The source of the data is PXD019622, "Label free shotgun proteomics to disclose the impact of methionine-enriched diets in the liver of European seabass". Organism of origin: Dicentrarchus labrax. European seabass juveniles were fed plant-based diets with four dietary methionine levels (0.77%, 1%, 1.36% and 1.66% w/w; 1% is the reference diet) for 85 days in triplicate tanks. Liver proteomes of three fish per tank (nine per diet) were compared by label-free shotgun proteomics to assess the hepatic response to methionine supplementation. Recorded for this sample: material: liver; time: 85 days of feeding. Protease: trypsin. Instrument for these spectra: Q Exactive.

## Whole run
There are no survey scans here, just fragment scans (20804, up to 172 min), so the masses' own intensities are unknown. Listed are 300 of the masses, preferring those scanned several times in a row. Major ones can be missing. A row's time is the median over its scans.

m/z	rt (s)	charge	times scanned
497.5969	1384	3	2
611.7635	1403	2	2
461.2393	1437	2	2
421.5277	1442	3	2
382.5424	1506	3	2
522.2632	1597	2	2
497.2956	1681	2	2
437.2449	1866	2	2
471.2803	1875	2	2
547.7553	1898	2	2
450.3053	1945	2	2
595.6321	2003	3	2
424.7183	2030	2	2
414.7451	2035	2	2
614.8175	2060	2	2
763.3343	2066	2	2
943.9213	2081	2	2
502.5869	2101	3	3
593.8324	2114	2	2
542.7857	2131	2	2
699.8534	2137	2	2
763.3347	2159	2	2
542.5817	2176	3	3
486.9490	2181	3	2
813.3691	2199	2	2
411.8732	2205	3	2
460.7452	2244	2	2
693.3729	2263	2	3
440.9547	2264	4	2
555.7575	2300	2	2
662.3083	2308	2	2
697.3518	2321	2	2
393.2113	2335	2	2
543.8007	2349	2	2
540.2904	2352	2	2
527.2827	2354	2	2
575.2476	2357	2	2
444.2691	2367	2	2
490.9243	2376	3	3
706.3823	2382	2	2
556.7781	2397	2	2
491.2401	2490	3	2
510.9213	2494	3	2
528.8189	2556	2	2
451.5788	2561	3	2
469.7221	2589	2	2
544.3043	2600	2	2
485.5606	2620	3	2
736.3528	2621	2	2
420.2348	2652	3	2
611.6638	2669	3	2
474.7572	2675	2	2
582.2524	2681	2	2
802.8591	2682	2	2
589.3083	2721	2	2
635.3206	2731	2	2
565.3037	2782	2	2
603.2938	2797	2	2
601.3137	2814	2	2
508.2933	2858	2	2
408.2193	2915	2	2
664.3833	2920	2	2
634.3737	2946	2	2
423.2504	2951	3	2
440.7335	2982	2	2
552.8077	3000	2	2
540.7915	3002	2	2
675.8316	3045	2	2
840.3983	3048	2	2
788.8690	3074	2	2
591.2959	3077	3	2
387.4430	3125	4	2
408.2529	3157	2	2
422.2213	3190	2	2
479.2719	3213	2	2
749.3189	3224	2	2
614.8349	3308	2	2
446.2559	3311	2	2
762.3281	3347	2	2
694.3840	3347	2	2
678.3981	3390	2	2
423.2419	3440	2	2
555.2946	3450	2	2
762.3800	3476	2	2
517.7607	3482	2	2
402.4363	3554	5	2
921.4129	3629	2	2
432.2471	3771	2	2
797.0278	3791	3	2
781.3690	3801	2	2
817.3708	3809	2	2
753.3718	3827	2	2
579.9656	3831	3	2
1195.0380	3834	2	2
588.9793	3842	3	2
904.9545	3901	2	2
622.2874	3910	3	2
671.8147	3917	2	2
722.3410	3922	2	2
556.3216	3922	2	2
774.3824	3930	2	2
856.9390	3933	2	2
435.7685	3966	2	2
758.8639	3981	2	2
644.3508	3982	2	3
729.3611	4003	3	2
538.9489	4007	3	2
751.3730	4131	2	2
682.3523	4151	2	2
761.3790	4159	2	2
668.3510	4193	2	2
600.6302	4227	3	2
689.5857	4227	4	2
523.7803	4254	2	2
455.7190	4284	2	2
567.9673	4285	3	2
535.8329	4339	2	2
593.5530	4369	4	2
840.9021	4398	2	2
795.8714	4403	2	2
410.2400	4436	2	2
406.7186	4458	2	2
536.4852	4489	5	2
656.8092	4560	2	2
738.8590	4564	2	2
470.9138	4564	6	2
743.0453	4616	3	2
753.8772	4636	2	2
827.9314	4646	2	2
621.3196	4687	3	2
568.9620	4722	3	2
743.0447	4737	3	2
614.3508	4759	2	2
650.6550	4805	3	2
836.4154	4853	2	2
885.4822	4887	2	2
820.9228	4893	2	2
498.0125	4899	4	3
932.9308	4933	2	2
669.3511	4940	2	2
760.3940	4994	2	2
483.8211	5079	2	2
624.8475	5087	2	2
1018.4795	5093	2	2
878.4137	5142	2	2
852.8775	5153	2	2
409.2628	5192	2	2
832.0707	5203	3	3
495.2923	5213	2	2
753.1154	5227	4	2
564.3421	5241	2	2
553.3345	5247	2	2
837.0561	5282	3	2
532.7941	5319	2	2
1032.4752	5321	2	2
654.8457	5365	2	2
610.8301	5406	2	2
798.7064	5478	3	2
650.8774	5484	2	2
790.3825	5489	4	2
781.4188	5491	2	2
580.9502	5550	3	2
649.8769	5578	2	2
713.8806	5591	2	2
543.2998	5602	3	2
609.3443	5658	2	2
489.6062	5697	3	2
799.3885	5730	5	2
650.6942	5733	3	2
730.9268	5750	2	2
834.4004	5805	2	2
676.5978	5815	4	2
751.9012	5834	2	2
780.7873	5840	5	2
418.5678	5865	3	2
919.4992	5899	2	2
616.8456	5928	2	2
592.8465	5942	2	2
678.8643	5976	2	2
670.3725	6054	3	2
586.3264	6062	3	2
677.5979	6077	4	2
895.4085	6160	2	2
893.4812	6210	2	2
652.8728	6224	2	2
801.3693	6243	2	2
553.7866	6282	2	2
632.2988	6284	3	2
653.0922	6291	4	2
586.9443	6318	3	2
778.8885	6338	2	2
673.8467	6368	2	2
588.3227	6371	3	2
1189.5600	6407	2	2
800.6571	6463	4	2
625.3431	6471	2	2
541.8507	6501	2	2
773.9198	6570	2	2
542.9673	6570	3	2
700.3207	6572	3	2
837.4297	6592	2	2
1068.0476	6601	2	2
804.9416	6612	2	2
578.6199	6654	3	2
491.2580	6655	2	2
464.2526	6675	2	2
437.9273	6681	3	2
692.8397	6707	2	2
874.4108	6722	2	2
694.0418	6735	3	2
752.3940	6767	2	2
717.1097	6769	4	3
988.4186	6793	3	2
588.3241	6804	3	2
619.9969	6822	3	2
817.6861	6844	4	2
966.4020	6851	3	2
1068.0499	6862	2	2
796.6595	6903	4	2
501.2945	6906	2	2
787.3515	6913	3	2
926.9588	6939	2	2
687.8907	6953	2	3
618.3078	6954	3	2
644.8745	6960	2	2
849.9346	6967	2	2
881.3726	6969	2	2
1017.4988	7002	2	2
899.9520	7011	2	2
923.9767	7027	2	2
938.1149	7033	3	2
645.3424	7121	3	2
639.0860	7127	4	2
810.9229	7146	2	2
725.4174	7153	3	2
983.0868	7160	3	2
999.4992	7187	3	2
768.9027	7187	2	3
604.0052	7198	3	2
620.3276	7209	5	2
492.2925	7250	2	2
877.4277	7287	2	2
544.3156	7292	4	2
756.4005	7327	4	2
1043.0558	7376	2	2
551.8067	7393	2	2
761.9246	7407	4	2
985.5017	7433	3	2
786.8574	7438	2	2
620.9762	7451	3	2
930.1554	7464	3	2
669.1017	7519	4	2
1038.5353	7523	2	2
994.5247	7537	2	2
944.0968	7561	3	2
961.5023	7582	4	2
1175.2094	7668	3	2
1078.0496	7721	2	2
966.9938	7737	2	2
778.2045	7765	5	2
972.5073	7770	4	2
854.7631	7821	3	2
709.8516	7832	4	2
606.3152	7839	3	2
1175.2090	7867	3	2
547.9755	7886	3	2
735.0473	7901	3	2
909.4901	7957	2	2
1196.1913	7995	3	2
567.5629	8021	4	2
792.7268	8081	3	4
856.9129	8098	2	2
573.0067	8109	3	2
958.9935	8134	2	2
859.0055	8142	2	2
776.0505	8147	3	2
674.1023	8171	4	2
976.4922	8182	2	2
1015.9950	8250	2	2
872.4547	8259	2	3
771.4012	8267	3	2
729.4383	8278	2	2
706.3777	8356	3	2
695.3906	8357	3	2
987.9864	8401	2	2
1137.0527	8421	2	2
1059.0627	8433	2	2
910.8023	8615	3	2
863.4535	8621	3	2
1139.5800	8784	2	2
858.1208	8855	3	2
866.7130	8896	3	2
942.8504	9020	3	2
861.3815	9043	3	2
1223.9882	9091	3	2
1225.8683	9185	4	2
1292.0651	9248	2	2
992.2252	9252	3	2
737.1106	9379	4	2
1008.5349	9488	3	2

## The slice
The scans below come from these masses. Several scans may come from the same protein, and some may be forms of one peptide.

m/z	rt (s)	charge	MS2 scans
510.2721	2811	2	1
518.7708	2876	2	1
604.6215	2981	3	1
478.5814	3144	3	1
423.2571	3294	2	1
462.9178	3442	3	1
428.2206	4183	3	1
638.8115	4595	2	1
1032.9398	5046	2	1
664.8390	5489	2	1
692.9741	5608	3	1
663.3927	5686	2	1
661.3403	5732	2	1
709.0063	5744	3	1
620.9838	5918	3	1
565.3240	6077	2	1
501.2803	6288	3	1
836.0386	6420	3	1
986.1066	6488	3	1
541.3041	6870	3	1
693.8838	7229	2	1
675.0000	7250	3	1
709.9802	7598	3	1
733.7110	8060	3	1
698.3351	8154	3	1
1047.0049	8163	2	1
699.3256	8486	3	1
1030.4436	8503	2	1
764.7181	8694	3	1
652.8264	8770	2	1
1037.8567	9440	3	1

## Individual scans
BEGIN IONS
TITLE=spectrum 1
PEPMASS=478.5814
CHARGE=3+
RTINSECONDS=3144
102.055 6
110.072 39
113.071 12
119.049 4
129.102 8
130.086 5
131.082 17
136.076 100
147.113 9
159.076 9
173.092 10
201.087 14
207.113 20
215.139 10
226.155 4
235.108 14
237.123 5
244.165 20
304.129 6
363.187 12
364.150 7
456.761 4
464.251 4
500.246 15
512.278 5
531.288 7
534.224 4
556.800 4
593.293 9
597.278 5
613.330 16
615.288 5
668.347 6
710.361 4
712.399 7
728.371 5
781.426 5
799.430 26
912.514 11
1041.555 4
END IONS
Potential peptides:
1) GTYAELSVLHSEK, 0.99
From: Hemoglobin, beta embryonic 1.3 (LOC127357134, A0A1L6V015) (or a close relative)
Labelled peaks: 102.055 imm E, 110.072 imm H, 129.102 y1-H2O, 130.086 y1-NH3, 131.082 a2, 136.076 imm Y, 147.113 y1, 159.076 b2, 173.092 y3-H2O++, 201.087 int(AE), 207.113 int(YA-CO), 235.108 int(YA), 304.129 b3-H2O, 363.187 y3, 364.150 int(YAE), 456.761 y8++, 500.246 y4, 512.278 y9-H2O++, 556.800 y10++, 613.330 y5, 712.399 y6, 781.426 y7-H2O, 799.430 y7, 912.514 y8, 1041.555 y9

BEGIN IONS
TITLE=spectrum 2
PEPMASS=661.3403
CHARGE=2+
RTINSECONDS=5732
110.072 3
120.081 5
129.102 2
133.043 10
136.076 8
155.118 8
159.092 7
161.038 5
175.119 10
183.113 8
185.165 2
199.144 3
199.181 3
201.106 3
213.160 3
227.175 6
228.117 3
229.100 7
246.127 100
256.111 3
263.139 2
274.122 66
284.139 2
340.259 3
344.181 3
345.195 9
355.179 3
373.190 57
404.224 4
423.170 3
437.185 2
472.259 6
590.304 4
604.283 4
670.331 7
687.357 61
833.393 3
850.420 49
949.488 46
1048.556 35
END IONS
Potential peptides:
1) C(+57.02)LVVYPWTQR, 0.99
From: Hemoglobin, beta embryonic 1.3 (LOC127357134, A0A1L6V015) (or a close relative)
Labelled peaks: 133.043 a1, 136.076 imm Y, 159.092 imm W, 175.119 y1, 185.165 int(LV-CO), 199.144 int(VV), 213.160 int(LV), 246.127 a2, 256.111 b2-H2O, 263.139 int(VY), 274.122 b2, 284.139 int(PW), 344.181 y5++, 345.195 a3, 355.179 b3-H2O, 373.190 b3, 404.224 y3, 472.259 b4, 590.304 y4, 670.331 y5-NH3, 687.357 y5, 833.393 y6-NH3, 850.420 y6, 949.488 y7, 1048.556 y8

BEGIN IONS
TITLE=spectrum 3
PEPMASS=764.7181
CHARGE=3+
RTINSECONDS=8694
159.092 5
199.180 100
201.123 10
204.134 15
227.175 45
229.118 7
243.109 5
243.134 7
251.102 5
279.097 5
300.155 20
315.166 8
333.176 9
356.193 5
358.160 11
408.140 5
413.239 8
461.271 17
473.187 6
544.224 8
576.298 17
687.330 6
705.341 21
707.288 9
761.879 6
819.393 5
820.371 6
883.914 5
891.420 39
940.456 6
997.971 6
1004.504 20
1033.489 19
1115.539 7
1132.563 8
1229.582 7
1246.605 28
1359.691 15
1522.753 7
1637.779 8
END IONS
Potential peptides:
1) LLADLEDYLNQLWEDKEGK, 0.99
From: Eukaryotic translation initiation factor 3 subunit C (EIF3C, E6ZH39)
Labelled peaks: 159.092 imm W, 199.180 a2, 201.123 int(DL-CO), 204.134 y2, 227.175 b2, 229.118 int(DL), 243.109 int(NQ), 243.134 int(LE), 251.102 int(DY-CO), 279.097 int(DY), 300.155 int(LAD), 315.166 y3-H2O, 333.176 y3, 356.193 int(LNQ), 358.160 int(DLE), 408.140 int(EDY), 413.239 b4, 461.271 y4, 473.187 int(DLED), 576.298 y5, 687.330 y6-H2O, 705.341 y6, 761.879 y12++, 819.393 y13++, 883.914 y14++, 891.420 y7, 940.456 y15++, 997.971 y16++, 1004.504 y8, 1033.489 y17++, 1115.539 y9-NH3, 1132.563 y9, 1229.582 y10-NH3, 1246.605 y10, 1359.691 y11, 1522.753 y12, 1637.779 y13

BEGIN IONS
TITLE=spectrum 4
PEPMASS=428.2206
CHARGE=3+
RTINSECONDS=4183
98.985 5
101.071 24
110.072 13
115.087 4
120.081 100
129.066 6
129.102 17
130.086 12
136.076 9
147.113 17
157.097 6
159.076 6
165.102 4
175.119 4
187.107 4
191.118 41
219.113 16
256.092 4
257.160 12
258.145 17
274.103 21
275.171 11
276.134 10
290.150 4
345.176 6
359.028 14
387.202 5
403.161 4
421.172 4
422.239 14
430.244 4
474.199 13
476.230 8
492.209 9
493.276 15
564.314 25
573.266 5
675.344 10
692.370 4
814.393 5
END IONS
Potential peptides:
1) AFTGDVQAAFQK, 0.99
From: Hemoglobin, beta embryonic 1.3 (LOC127357134, A0A1L6V015) (or a close relative)
Labelled peaks: 101.071 imm Q, 120.081 imm F, 129.102 y1-H2O, 130.086 y1-NH3, 147.113 y1, 159.076 int(TG), 191.118 a2, 219.113 b2, 256.092 int(TGD-H2O), 257.160 y2-H2O, 258.145 y2-NH3, 274.103 int(TGD), 275.171 y2, 276.134 int(FQ), 290.150 int(AAF), 421.172 int(FTGD), 422.239 y3, 474.199 b5-H2O, 492.209 b5, 493.276 y4, 564.314 y5, 573.266 b6-H2O, 675.344 y6-NH3, 692.370 y6

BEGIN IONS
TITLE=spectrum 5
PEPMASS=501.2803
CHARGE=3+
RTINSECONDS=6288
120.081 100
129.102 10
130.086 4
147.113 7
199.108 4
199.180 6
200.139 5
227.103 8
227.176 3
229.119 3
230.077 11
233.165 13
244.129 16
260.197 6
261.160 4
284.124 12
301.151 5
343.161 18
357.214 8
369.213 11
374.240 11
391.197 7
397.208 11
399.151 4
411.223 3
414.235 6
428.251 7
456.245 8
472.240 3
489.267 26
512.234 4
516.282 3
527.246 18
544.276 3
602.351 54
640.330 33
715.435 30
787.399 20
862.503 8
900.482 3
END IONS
Potential peptides:
1) KDPEGLFLLDNIK, 0.99
From: Plasma retinol-binding protein II (RETB1, E6ZHA0)
Labelled peaks: 120.081 imm F, 129.102 y1-H2O, 130.086 y1-NH3, 147.113 y1, 199.180 int(LL-CO), 227.103 b2-NH3, 227.176 int(LL), 229.119 int(LD), 230.077 int(DN), 233.165 int(LF-CO), 244.129 b2, 260.197 y2, 261.160 int(LF), 284.124 int(PEG), 343.161 int(LDN), 357.214 y3-NH3, 374.240 y3, 397.208 int(PEGL), 399.151 int(DPEG), 456.245 int(LLDN), 472.240 y4-NH3, 489.267 y4, 527.246 b5, 544.276 int(PEGLF), 602.351 y5, 640.330 b6, 715.435 y6, 787.399 b7, 862.503 y7, 900.482 b8

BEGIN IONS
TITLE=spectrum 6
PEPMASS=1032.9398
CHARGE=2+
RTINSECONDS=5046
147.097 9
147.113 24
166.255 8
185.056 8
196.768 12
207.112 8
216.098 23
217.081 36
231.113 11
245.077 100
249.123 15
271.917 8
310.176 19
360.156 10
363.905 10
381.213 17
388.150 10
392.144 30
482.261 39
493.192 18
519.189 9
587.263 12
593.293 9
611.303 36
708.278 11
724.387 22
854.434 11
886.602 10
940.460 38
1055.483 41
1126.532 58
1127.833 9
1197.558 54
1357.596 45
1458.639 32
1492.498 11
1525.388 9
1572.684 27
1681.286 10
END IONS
Potential peptides:
1) DEFTNTC(+57.02)AADSEIETAYK, 0.99
From: Chloride intracellular channel protein (clic5b, A0A8P4KMX3)
Labelled peaks: 147.113 y1, 216.098 int(TN), 217.081 a2, 231.113 int(FT-H2O), 245.077 b2, 249.123 int(FT), 310.176 y2, 381.213 y3, 392.144 b3, 482.261 y4, 493.192 b4, 593.293 y5-H2O, 611.303 y5, 708.278 b6, 724.387 y6, 940.460 y8, 1055.483 y9, 1126.532 y10, 1197.558 y11, 1357.596 y12, 1458.639 y13, 1572.684 y14

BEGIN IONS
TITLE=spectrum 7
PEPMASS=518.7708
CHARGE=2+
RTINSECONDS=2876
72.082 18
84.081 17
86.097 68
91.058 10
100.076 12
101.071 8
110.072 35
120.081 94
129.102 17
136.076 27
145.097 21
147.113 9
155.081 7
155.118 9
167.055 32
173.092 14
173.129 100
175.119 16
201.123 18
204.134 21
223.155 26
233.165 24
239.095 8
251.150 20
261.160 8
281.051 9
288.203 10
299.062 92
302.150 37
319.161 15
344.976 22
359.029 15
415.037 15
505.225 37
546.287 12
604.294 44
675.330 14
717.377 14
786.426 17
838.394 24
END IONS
Potential peptides:
1) ATFIVGEDGK, 0.99
From: Plasma retinol-binding protein II (RETB1, E6ZHA0)
Labelled peaks: 72.082 imm V, 84.081 imm K-NH3, 86.097 imm L/I, 120.081 imm F, 129.102 y1-H2O, 145.097 a2, 147.113 y1, 155.081 b2-H2O, 173.092 b2, 204.134 y2, 302.150 b3-H2O, 319.161 y3, 505.225 y5, 604.294 y6, 717.377 y7

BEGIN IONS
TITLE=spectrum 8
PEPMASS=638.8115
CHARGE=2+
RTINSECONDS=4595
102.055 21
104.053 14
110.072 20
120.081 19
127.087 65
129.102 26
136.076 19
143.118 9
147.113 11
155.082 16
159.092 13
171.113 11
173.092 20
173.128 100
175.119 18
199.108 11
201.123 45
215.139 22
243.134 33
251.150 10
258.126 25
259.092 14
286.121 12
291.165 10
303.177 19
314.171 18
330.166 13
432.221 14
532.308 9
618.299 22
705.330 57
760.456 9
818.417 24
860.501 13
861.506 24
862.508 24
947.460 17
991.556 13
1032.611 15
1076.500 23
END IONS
Potential peptides:
1) SLEELSWEQR, 0.99
From: 4'-phosphopantetheine phosphatase (pank4, A0A8C4IEZ1)
Labelled peaks: 102.055 imm E, 159.092 imm W, 173.128 a2, 175.119 y1, 201.123 b2, 215.139 int(LE-CO), 243.134 int(LE), 259.092 int(EE), 303.177 y2, 330.166 b3, 432.221 y3, 618.299 y4, 705.330 y5, 818.417 y6, 947.460 y7, 1076.500 y8

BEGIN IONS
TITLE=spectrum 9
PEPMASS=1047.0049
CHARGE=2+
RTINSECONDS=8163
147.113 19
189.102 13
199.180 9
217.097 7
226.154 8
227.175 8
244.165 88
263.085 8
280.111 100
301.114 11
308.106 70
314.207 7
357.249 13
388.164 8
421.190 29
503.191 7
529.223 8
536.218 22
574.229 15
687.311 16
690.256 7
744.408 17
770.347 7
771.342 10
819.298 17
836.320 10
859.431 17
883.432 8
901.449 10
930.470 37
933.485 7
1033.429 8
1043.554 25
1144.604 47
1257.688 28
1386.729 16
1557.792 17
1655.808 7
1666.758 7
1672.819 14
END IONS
Potential peptides:
1) C(+57.02)FLDGNELTLADC(+57.02)NLLPK, 0.99
From: Chloride intracellular channel protein (clic5b, A0A8P4KMX3)
Labelled peaks: 147.113 y1, 199.180 int(LL-CO), 226.154 y2-H2O, 227.175 int(LL), 244.165 y2, 280.111 a2, 301.114 int(GNE), 308.106 b2, 357.249 y3, 388.164 int(C(+57.02)NL), 421.190 b3, 503.191 int(DC(+57.02)NL), 536.218 b4, 690.256 b6-NH3, 744.408 y6, 819.298 b7-NH3, 836.320 b7, 859.431 y7, 930.470 y8, 1033.429 b9-NH3, 1043.554 y9, 1144.604 y10, 1257.688 y11, 1386.729 y12, 1557.792 y14, 1655.808 y15-NH3, 1672.819 y15

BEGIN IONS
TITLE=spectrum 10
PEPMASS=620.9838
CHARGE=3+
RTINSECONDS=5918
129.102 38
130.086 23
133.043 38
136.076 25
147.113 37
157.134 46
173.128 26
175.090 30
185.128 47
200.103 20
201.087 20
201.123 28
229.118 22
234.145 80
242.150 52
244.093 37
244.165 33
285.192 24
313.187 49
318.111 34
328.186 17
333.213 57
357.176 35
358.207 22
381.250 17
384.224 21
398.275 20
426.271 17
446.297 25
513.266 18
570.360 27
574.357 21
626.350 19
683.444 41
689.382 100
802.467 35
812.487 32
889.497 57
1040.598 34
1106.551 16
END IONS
Potential peptides:
1) LAGALAEEGC(+57.02)SLDQIVSK, 0.99
From: Triokinase/FMN cyclase (tkfc, A0A8P4K830)
Labelled peaks: 129.102 y1-H2O, 130.086 y1-NH3, 133.043 imm C(cam), 147.113 y1, 157.134 a2, 173.128 int(SL-CO), 185.128 b2, 200.103 int(AGA), 201.087 int(AE), 201.123 int(SL), 229.118 int(LD), 234.145 y2, 242.150 b3, 244.093 int(DQ), 285.192 a4, 313.187 b4, 333.213 y3, 357.176 int(LDQ), 398.275 a5, 426.271 b5, 446.297 y4, 574.357 y5, 626.350 b7, 689.382 y6, 802.467 y7, 889.497 y8, 1106.551 y10
Probable co-eluting peptide: AMDLEIIVNPK (2+, m/z 621.84): 244.165 y2, 318.111 b3, 358.207 y3, 570.360 y5, 683.444 y6, 812.487 y7, 1040.598 y9

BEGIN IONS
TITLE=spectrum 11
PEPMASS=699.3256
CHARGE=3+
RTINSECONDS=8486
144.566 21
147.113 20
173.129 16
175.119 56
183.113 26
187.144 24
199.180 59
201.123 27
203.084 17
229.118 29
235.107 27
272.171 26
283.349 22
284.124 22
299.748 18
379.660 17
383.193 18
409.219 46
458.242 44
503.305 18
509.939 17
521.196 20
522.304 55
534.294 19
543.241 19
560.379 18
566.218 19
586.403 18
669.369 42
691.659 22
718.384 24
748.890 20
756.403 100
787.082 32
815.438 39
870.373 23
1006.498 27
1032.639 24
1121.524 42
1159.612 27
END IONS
Potential peptides:
1) LLDSDGTC(+57.02)LDSYSFIFSR, 0.90
From: Plasma retinol-binding protein II (RETB1, E6ZHA0)
Labelled peaks: 175.119 y1, 199.180 a2, 409.219 y3, 522.304 y4, 669.369 y5, 756.403 y6, 1006.498 y8, 1121.524 y9

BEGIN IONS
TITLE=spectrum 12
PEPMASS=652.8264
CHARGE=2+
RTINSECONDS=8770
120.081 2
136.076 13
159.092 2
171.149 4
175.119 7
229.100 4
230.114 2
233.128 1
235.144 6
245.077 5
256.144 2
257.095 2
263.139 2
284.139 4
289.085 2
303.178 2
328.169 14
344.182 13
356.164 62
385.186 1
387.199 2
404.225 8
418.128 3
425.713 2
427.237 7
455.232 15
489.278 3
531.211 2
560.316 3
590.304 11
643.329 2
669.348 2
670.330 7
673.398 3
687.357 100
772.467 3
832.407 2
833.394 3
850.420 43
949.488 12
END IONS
Compared with scan 2, this peptide measures about 17.03 Da lighter. Shared peaks include that scan's y1, y3, y4, y5, y5++, y6 and y7. Moved by the same mass: scan 2's b2 to 257.095, b3 to 356.164, b4 to 455.232.
Potential peptides:
1) C(+39.99)LVVYPWTQR, 0.75
2) other, 0.25
From: Hemoglobin, beta embryonic 1.3 (LOC127357134, A0A1L6V015) (or a close relative), if the peptide is right
Labelled peaks: 136.076 imm Y, 159.092 imm W, 175.119 y1, 229.100 a2, 230.114 int(TQ), 235.144 int(VY-CO), 256.144 int(PW-CO), 257.095 b2, 263.139 int(VY), 284.139 int(PW), 303.178 y2, 328.169 a3, 344.182 y5++, 356.164 b3, 385.186 int(PWT), 387.199 y3-NH3, 404.225 y3, 425.713 y6++, 427.237 a4, 455.232 b4, 590.304 y4, 669.348 y5-H2O, 670.330 y5-NH3, 687.357 y5, 832.407 y6-H2O, 833.394 y6-NH3, 850.420 y6, 949.488 y7

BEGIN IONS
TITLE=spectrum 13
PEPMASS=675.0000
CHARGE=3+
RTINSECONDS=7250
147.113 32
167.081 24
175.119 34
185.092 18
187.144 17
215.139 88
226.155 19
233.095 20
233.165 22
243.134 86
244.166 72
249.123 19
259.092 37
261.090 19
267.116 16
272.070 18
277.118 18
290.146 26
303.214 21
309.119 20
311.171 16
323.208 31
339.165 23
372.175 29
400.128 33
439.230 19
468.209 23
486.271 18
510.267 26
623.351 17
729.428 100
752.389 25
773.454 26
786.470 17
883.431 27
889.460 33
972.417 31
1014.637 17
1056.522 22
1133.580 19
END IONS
Potential peptides:
1) IEEFLEEMLC(+57.02)PPKYPK, 0.90
From: Chloride intracellular channel protein (clic5b, A0A8P4KMX3)
Labelled peaks: 147.113 y1, 215.139 a2, 226.155 y2-H2O, 243.134 b2, 244.166 y2, 323.208 int(PPK), 372.175 b3, 486.271 int(PPKY), 729.428 y6, 889.460 y7, 1133.580 y9

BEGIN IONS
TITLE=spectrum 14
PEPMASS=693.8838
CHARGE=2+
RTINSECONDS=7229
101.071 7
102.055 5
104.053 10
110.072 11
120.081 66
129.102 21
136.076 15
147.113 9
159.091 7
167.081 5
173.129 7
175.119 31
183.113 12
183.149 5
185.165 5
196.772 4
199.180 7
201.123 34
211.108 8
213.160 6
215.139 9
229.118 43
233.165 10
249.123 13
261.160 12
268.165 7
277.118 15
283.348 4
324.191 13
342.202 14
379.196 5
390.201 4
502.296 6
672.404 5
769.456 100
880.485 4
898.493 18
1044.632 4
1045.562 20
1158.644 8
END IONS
Potential peptides:
1) EVLFEPGLVLDR, 0.99
From: Extended synaptotagmin-like protein 1a (A0A8C4EWZ1)
Labelled peaks: 102.055 a1, 120.081 imm F, 175.119 y1, 185.165 int(VL-CO), 201.123 a2, 211.108 b2-H2O, 213.160 int(VL), 229.118 b2, 233.165 int(LF-CO), 249.123 int(FE-CO), 261.160 int(LF), 268.165 int(PGL), 277.118 int(FE), 324.191 b3-H2O, 342.202 b3, 390.201 int(LFE), 502.296 y4, 672.404 y6, 769.456 y7, 880.485 y8-H2O, 898.493 y8, 1045.562 y9, 1158.644 y10

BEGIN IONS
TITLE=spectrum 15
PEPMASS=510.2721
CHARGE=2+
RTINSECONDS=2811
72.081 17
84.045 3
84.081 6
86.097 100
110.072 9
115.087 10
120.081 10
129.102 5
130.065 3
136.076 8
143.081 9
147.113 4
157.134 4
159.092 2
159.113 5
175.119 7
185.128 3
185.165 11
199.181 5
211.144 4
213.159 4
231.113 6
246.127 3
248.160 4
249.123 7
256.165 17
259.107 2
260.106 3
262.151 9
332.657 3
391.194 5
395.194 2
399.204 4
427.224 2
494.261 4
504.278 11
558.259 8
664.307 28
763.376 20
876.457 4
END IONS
Potential peptides:
1) AAIVC(+57.02)LESR isolated at M+1, 0.99
From: Triokinase/FMN cyclase (tkfc, A0A8P4K830)
Labelled peaks: 72.081 imm V, 84.045 imm E-H2O, 86.097 imm L/I, 115.087 a2, 143.081 b2, 157.134 int(AI-CO), 175.119 y1, 185.128 int(AI), 185.165 int(IV-CO), 213.159 int(IV), 256.165 b3, 260.106 int(VC(+57.02)), 262.151 y2, 332.657 y5++, 391.194 y3, 504.278 y4, 664.307 y5, 763.376 y6, 876.457 y7

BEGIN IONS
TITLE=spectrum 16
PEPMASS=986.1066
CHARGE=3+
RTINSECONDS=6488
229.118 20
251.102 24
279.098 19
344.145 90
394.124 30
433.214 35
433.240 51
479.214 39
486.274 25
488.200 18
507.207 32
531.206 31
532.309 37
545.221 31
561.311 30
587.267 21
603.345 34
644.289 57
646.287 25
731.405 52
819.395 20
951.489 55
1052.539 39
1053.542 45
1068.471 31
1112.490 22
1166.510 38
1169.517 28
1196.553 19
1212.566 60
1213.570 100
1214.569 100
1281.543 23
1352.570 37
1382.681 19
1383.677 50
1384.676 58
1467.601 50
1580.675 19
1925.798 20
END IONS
Potential peptides:
1) LDDYLNSPLTDEIDADSMEEEKGSNR, 0.99
From: Chloride intracellular channel protein (clic5b, A0A8P4KMX3)
Labelled peaks: 229.118 b2, 344.145 b3, 394.124 int(DDY), 433.214 y4, 479.214 a4, 507.207 b4, 561.311 y5, 819.395 y7, 1068.471 y19++, 1166.510 y10, 1281.543 y11, 1352.570 y12, 1467.601 y13, 1580.675 y14, 1925.798 y17

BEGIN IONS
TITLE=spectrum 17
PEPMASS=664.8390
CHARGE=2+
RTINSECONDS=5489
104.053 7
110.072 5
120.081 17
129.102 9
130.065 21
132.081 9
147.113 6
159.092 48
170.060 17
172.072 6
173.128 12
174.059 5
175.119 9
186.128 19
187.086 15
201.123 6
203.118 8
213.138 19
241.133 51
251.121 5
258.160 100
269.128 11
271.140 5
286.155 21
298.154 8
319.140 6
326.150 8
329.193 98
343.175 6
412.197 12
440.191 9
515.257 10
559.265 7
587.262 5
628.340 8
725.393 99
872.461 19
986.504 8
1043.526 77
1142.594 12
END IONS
Potential peptides:
1) WVGNFPIADGPR, 0.99
From: Carbonic anhydrase (A0A8C4HQX5)
Labelled peaks: 120.081 imm F, 159.092 imm W, 172.072 int(GN), 175.119 y1, 258.160 a2, 271.140 int(VGN), 286.155 b2, 319.140 int(GNF), 329.193 y3, 343.175 b3, 440.191 b4-NH3, 515.257 y5, 587.262 b5-NH3, 628.340 y6, 725.393 y7, 872.461 y8, 986.504 y9, 1043.526 y10, 1142.594 y11

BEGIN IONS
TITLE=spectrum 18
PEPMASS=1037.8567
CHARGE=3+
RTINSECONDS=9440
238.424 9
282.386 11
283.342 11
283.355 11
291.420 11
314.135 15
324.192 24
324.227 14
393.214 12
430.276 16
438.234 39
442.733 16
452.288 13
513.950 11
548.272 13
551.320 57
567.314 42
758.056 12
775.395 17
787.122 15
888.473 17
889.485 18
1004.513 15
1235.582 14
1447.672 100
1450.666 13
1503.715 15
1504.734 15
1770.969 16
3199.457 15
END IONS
Potential peptides:
1) (-17.03)-QLVNLPLLQDPSSYIPDTMDLTEDALAR, 0.90
From: 4'-phosphopantetheine phosphatase (pank4, A0A8C4IEZ1)
Labelled peaks: 314.135 int(PDT), 324.192 b3, 324.227 int(LPL), 430.276 y4, 438.234 b4, 452.288 int(PLLQ), 548.272 int(PSSYI), 551.320 b5, 567.314 int(PLLQD), 775.395 y7, 888.473 y8, 1235.582 y11, 1447.672 y13

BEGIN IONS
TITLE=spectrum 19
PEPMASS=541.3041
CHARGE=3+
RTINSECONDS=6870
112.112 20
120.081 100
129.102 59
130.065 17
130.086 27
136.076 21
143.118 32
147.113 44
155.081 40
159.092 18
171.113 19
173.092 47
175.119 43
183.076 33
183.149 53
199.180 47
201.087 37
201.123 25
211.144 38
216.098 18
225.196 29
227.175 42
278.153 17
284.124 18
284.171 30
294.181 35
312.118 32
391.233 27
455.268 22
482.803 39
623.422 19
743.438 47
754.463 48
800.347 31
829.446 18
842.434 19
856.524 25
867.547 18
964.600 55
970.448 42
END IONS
Potential peptides:
1) EAEASGLPIMLIIHK, 0.99
From: Thioredoxin domain-containing protein 12 (txndc12, A0A8P4KKP7)
Labelled peaks: 129.102 y1-H2O, 130.086 y1-NH3, 147.113 y1, 173.092 a2, 183.076 b2-H2O, 201.087 b2, 216.098 int(ASG), 284.171 y2, 312.118 b3-H2O, 455.268 int(LPIM), 482.803 y8++, 623.422 y5, 754.463 y6, 867.547 y7, 964.600 y8

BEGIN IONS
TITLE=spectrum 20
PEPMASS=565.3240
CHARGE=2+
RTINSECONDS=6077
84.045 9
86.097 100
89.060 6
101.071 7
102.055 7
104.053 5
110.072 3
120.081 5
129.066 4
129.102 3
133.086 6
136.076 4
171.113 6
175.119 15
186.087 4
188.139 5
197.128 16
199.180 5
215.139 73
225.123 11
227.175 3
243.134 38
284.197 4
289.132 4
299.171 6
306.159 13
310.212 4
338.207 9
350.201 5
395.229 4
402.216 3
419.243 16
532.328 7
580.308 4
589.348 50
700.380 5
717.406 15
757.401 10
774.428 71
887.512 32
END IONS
Potential peptides:
1) ELLGQGLLMR, 0.99
From: Eukaryotic translation initiation factor 3 subunit C (EIF3C, E6ZH39)
Labelled peaks: 84.045 imm E-H2O, 86.097 imm L/I, 101.071 imm Q, 102.055 a1, 104.053 imm M, 171.113 int(LG), 175.119 y1, 186.087 int(GQ), 199.180 int(LL-CO), 215.139 a2, 225.123 b2-H2O, 227.175 int(LL), 243.134 b2, 284.197 int(LLG), 289.132 y2-NH3, 299.171 int(LGQ), 306.159 y2, 338.207 b3-H2O, 395.229 b4-H2O, 402.216 y3-NH3, 419.243 y3, 532.328 y4, 580.308 b6-H2O, 589.348 y5, 700.380 y6-NH3, 717.406 y6, 757.401 y7-NH3, 774.428 y7, 887.512 y8

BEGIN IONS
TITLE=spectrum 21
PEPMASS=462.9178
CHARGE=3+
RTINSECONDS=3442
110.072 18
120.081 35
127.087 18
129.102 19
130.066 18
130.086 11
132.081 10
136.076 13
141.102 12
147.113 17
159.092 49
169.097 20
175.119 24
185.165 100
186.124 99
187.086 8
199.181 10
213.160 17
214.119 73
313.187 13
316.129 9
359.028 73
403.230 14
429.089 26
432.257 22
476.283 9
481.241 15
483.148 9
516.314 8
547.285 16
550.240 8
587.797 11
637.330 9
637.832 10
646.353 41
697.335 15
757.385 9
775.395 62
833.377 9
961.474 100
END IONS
Potential peptides:
1) IVNVWEVDREK, 0.99
From: Poly [ADP-ribose] polymerase (A0A8P4FXR8)
Labelled peaks: 129.102 y1-H2O, 130.086 y1-NH3, 147.113 y1, 159.092 imm W, 185.165 a2, 186.124 int(VN-CO), 213.160 b2, 214.119 int(VN), 313.187 int(VNV), 316.129 int(WE), 432.257 y3, 481.241 y7++, 547.285 y4, 587.797 y9++, 637.330 y10++, 637.832 y10++ isotope, 646.353 y5, 757.385 y6-H2O, 775.395 y6, 961.474 y7

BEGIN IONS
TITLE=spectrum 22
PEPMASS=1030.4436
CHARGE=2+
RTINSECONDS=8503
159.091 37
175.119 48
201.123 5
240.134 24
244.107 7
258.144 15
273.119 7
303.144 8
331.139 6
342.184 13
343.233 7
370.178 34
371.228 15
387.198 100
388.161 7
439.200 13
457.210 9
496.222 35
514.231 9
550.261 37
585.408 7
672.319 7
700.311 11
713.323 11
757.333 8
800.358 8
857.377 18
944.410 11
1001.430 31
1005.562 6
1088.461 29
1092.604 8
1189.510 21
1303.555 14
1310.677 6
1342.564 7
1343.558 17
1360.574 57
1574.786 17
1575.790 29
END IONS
Potential peptides:
1) C(+39.99)LISGWGNTSGSGSYYPDR, 0.70
2) other, 0.30
From: trypsin (LOC127366573, A0A8C4F9G2), if the peptide is right
Labelled peaks: 159.091 imm W, 175.119 y1, 201.123 int(IS), 240.134 int(ISG-H2O), 244.107 int(GW), 258.144 int(ISG), 273.119 y2-NH3, 331.139 int(SGW), 342.184 a3, 370.178 b3, 371.228 int(LISG), 387.198 y3, 388.161 int(SGWG), 439.200 b4-H2O, 457.210 b4, 496.222 b5-H2O, 514.231 b5, 550.261 y4, 672.319 a6, 700.311 b6, 713.323 y5, 757.333 b7, 800.358 y6, 857.377 y7, 944.410 y8, 1001.430 y9, 1088.461 y10, 1189.510 y11, 1303.555 y12, 1342.564 y13-H2O, 1343.558 y13-NH3, 1360.574 y13

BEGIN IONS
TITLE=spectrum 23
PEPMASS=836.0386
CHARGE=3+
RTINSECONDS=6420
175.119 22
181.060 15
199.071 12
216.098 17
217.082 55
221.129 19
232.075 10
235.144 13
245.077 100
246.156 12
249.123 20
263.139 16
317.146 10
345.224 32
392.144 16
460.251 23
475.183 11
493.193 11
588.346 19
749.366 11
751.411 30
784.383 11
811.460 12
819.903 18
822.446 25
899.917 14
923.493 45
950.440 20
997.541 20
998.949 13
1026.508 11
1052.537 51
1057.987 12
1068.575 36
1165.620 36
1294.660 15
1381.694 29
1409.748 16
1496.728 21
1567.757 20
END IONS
Compared with scan 6, the neutral mass is about 441.23 Da heavier. Shared peaks include that scan's b2, b3 and b4. Shifted by that mass: that scan's y1 to 588.346 (y5 here), y2 to 751.411 (y6 here), y3 to 822.446 (y7 here), y4 to 923.493 (y8 here), y5 to 1052.537 (y9 here).
Potential peptides:
1) DEFTNTC(+57.02)AADSEIETAYKDVAR, 0.99
From: Chloride intracellular channel protein (clic5b, A0A8P4KMX3)
Labelled peaks: 175.119 y1, 216.098 int(TN), 217.082 a2, 221.129 int(FT-CO), 232.075 int(C(+57.02)A), 245.077 b2, 246.156 y2, 249.123 int(FT), 317.146 int(TNT), 345.224 y3, 392.144 b3, 460.251 y4, 475.183 b4-H2O, 493.193 b4, 588.346 y5, 751.411 y6, 784.383 y14++, 819.903 y15++, 822.446 y7, 899.917 y16++, 923.493 y8, 950.440 y17++, 998.949 y18-NH3++, 1052.537 y9, 1057.987 y19++, 1165.620 y10, 1294.660 y11, 1381.694 y12, 1496.728 y13, 1567.757 y14

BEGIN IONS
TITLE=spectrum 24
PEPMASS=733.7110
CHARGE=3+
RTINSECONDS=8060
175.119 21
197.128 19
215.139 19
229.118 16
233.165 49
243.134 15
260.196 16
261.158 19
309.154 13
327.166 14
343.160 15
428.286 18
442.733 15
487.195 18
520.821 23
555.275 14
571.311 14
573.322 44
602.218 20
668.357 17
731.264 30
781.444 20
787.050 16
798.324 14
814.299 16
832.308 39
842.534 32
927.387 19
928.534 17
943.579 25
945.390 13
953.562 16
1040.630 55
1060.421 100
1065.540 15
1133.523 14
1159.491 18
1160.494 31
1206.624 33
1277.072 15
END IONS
Potential peptides:
1) DFSHDETLDVPTQVELLIK, 0.99
From: non-specific serine/threonine protein kinase (A0A8C4HK01)
Labelled peaks: 197.128 int(VP), 215.139 int(TL), 229.118 int(LD), 243.134 int(EL), 260.196 y2, 309.154 int(PTQ-H2O), 327.166 int(PTQ), 487.195 b4, 520.821 y9++, 555.275 int(PTQVE), 602.218 b5, 668.357 int(PTQVEL), 731.264 b6, 814.299 b7-H2O, 832.308 b7, 842.534 y7, 927.387 b8-H2O, 943.579 y8, 945.390 b8, 1040.630 y9, 1060.421 b9, 1159.491 b10

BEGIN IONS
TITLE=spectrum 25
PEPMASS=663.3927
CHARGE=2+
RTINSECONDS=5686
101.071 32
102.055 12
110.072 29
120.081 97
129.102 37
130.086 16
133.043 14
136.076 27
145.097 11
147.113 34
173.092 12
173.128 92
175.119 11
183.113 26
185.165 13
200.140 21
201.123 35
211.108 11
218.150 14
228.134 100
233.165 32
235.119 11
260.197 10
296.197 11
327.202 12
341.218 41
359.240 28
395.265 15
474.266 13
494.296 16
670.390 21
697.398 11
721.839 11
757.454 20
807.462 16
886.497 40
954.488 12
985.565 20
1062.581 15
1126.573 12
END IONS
Potential peptides:
1) INLVEAQNLIAK, 0.99
From: Extended synaptotagmin-like protein 1a (A0A8C4EWZ1)
Labelled peaks: 101.071 imm Q, 102.055 imm E, 129.102 y1-H2O, 130.086 y1-NH3, 147.113 y1, 200.140 a2, 201.123 y2-NH3, 211.108 b2-NH3, 218.150 y2, 228.134 b2, 327.202 int(NLV), 341.218 b3, 757.454 y7, 886.497 y8, 985.565 y9

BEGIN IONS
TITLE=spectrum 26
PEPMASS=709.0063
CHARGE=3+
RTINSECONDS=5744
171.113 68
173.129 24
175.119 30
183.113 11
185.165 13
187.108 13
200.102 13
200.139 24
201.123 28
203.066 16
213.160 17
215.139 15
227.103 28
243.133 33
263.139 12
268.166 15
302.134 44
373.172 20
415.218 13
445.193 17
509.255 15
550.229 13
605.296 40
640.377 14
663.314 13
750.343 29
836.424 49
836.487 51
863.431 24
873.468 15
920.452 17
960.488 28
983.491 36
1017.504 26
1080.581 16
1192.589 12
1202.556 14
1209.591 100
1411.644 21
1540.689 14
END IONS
Potential peptides:
1) AVSDVLESDPEFGFEEAKR, 0.90
From: 4'-phosphopantetheine phosphatase (pank4, A0A8C4IEZ1)
Labelled peaks: 171.113 b2, 175.119 y1, 302.134 int(VSD), 373.172 b4, 415.218 int(SDVL), 445.193 int(LESD), 605.296 y10++, 836.424 y7, 983.491 y8, 1209.591 y10, 1411.644 y12, 1540.689 y13

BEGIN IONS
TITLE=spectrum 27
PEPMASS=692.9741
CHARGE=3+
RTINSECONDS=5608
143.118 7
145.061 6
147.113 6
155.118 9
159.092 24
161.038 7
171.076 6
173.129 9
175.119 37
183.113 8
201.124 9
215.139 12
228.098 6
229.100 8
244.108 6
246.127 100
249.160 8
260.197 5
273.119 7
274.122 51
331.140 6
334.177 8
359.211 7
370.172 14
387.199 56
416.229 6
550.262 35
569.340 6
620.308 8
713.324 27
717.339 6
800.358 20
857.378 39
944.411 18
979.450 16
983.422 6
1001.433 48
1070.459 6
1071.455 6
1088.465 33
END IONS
Potential peptides:
1) C(+57.02)LISGWGNTSGSGSYYPDR, 0.99
From: trypsin (LOC127366573, A0A8C4F9G2)
Labelled peaks: 145.061 int(SG), 159.092 imm W, 173.129 int(IS-CO), 175.119 y1, 183.113 int(IS-H2O), 201.124 int(IS), 244.108 int(GW), 246.127 a2, 273.119 y2-NH3, 274.122 b2, 331.140 int(SGW), 359.211 a3, 370.172 y3-NH3, 550.262 y4, 713.324 y5, 717.339 b6, 800.358 y6, 857.378 y7, 944.411 y8, 983.422 y9-H2O, 1001.433 y9, 1070.459 y10-H2O, 1071.455 y10-H2O isotope, 1088.465 y10

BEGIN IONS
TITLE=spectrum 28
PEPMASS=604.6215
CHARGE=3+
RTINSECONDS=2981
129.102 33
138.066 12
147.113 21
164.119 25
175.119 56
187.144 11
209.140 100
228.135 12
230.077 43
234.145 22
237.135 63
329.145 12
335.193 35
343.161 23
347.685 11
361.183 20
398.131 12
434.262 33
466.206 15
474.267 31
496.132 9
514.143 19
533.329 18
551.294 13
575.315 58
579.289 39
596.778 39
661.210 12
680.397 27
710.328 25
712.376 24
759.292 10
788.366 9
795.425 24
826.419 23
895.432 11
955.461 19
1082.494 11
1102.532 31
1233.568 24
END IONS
Potential peptides:
1) HVDNIMFENHTIADR, 0.99
From: Nuclear protein localization protein 4 homolog (nploc4, A0A8P4G364)
Labelled peaks: 175.119 y1, 209.140 a2, 228.135 int(NI), 230.077 int(DN), 237.135 b2, 329.145 int(VDN), 343.161 int(DNI), 347.685 y6-H2O++, 361.183 y3, 466.206 b4, 474.267 y4, 551.294 a5, 575.315 y5, 579.289 b5, 710.328 b6, 712.376 y6, 788.366 y13++, 826.419 y7, 955.461 y8, 1102.532 y9, 1233.568 y10

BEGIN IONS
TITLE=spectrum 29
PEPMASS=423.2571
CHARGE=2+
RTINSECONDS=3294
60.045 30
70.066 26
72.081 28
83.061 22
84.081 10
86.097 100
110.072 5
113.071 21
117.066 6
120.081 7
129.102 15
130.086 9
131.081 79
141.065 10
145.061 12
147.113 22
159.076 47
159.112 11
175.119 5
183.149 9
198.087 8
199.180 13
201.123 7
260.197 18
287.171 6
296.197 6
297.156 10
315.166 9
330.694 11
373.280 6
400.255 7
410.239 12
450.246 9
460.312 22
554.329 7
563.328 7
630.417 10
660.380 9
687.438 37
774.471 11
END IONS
Potential peptides:
1) ASGGLSLLK, 0.99
From: Triokinase/FMN cyclase (tkfc, A0A8P4K830)
Labelled peaks: 60.045 imm S, 84.081 imm K-NH3, 86.097 imm L/I, 117.066 int(SG-CO), 129.102 y1-H2O, 130.086 y1-NH3, 131.081 a2, 141.065 b2-H2O, 145.061 int(SG), 147.113 y1, 159.076 b2, 198.087 b3-H2O, 201.123 int(LS), 260.197 y2, 315.166 int(SGGL), 373.280 y3, 460.312 y4, 630.417 y6, 687.438 y7, 774.471 y8

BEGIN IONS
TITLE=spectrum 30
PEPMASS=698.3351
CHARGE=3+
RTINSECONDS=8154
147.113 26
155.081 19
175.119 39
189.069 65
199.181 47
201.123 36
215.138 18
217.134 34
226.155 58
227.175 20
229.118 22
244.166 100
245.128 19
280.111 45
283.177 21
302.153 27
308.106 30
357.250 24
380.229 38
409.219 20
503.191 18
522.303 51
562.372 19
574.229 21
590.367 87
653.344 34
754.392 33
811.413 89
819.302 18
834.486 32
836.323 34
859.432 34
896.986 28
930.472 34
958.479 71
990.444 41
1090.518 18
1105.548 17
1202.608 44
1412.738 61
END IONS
The same neutral mass as scan 9, at another charge and at about the same time. Recurring here: scan 9's b2, b7, y1, y2, y3, y7 and y8.
Potential peptides:
1) C(+57.02)FLDGNELTLADC(+57.02)NLLPK, 0.90
From: Chloride intracellular channel protein (clic5b, A0A8P4KMX3)
Labelled peaks: 147.113 y1, 226.155 y2-H2O, 244.166 y2, 280.111 a2, 308.106 b2, 357.250 y3, 503.191 int(DC(+57.02)NL), 819.302 b7-NH3, 836.323 b7, 859.432 y7, 930.472 y8, 958.479 y17-NH3++
Probable co-eluting peptide: MGIPGPKPIPFFGTMLAYR (3+, m/z 698.38): 175.119 y1, 189.069 b2, 302.153 b3, 409.219 y3, 522.303 y4, 653.344 y5, 754.392 y6, 811.413 y7, 1105.548 y9, 1202.608 y10, 1412.738 y12

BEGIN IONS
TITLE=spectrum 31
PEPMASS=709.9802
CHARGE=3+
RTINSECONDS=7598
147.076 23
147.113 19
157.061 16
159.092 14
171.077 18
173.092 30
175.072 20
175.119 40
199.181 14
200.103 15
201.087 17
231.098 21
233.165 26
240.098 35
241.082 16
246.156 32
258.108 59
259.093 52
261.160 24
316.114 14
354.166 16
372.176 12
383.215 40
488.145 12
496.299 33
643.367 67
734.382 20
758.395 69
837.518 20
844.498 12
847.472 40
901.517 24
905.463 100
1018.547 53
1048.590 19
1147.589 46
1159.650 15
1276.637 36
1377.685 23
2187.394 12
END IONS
Potential peptides:
1) SSTAEDC(+57.02)TEELFDFLHAR, 0.99
From: Cytochrome b-c1 complex subunit 6 (uqcrh, A0A8P4FZV8)
Labelled peaks: 147.076 a2, 157.061 b2-H2O, 173.092 int(TA), 175.072 b2, 175.119 y1, 201.087 int(AE), 231.098 int(TE), 233.165 int(LF-CO), 241.082 int(EE-H2O), 246.156 y2, 258.108 b3-H2O, 259.093 int(EE), 261.160 int(LF), 316.114 int(AED), 354.166 int(EEL-H2O), 372.176 int(EEL), 383.215 y3, 496.299 y4, 643.367 y5, 758.395 y6, 905.463 y7, 1018.547 y8, 1147.589 y9, 1276.637 y10, 1377.685 y11

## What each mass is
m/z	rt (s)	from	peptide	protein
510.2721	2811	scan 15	AAIVC(+57.02)LESR isolated at M+1	tkfc
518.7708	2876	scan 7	ATFIVGEDGK	RETB1
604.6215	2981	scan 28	HVDNIMFENHTIADR	nploc4
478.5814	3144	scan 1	GTYAELSVLHSEK	Hemoglobin, beta embryonic 1.3 (A0A1L6V015) (or a close relative)
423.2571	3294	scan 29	ASGGLSLLK	tkfc
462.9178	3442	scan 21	IVNVWEVDREK	Poly [ADP-ribose] polymerase (A0A8P4FXR8)
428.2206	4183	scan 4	AFTGDVQAAFQK	Hemoglobin, beta embryonic 1.3 (A0A1L6V015) (or a close relative)
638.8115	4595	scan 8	SLEELSWEQR	pank4
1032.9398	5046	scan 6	DEFTNTC(+57.02)AADSEIETAYK	clic5b
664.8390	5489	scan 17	WVGNFPIADGPR	Carbonic anhydrase (A0A8C4HQX5)
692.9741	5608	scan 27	C(+57.02)LISGWGNTSGSGSYYPDR	trypsin (A0A8C4F9G2)
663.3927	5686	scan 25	INLVEAQNLIAK	Extended synaptotagmin-like protein 1a (A0A8C4EWZ1)
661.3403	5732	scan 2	C(+57.02)LVVYPWTQR	Hemoglobin, beta embryonic 1.3 (A0A1L6V015) (or a close relative)
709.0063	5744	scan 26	AVSDVLESDPEFGFEEAKR	pank4
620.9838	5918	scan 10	LAGALAEEGC(+57.02)SLDQIVSK	tkfc
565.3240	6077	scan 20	ELLGQGLLMR	EIF3C
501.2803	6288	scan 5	KDPEGLFLLDNIK	RETB1
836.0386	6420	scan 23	DEFTNTC(+57.02)AADSEIETAYKDVAR	clic5b
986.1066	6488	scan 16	LDDYLNSPLTDEIDADSMEEEKGSNR	clic5b
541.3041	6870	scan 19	EAEASGLPIMLIIHK	txndc12
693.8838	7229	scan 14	EVLFEPGLVLDR	Extended synaptotagmin-like protein 1a (A0A8C4EWZ1)
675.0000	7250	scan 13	IEEFLEEMLC(+57.02)PPKYPK	clic5b
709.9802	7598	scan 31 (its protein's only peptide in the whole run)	SSTAEDC(+57.02)TEELFDFLHAR	uqcrh (rests on one peptide)
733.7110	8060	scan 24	DFSHDETLDVPTQVELLIK	non-specific serine/threonine protein kinase (A0A8C4HK01)
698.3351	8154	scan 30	C(+57.02)FLDGNELTLADC(+57.02)NLLPK	clic5b
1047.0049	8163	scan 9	C(+57.02)FLDGNELTLADC(+57.02)NLLPK	clic5b
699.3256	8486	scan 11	LLDSDGTC(+57.02)LDSYSFIFSR	RETB1
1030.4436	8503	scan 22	C(+39.99)LISGWGNTSGSGSYYPDR (uncertain)	trypsin (A0A8C4F9G2), if the peptide is right
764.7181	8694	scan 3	LLADLEDYLNQLWEDKEGK	EIF3C
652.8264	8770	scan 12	C(+39.99)LVVYPWTQR (uncertain)	Hemoglobin, beta embryonic 1.3 (A0A1L6V015) (or a close relative), if the peptide is right
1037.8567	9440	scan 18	(-17.03)-QLVNLPLLQDPSSYIPDTMDLTEDALAR	pank4

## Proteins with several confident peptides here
- Scans 1, 2 and 4: 3 peptides of Hemoglobin, beta embryonic 1.3 (LOC127357134, A0A1L6V015). These scans cover residues 32-41, 84-96 and 122-133 of its 147 residues. Scan 12 may belong here too.
- Scans 3 and 20: 2 peptides of Eukaryotic translation initiation factor 3 subunit C (EIF3C, E6ZH39). These scans cover residues 108-126 and 644-653 of its 938 residues.
- Scans 5, 7 and 11: 3 peptides of Plasma retinol-binding protein II (RETB1, E6ZHA0). These scans cover residues 45-67 and 137-154 of its 198 residues.
- Scans 6, 9, 13, 16, 23 and 30: 5 peptides of Chloride intracellular channel protein (clic5b, A0A8P4KMX3). These scans cover residues 262-277, 322-365 and 399-420 of its 424 residues.
- Scans 8, 18 and 26: 3 peptides of 4'-phosphopantetheine phosphatase (pank4, A0A8C4IEZ1). These scans cover residues 416-443, 542-551 and 571-589 of its 783 residues.
- Scans 10, 15 and 29: 3 peptides of Triokinase/FMN cyclase (tkfc, A0A8P4K830). These scans cover residues 25-33, 164-181 and 284-292 of its 580 residues.
- Scans 14 and 25: 2 peptides of Extended synaptotagmin-like protein 1a (A0A8C4EWZ1). These scans cover residues 637-648 and 795-806 of its 994 residues.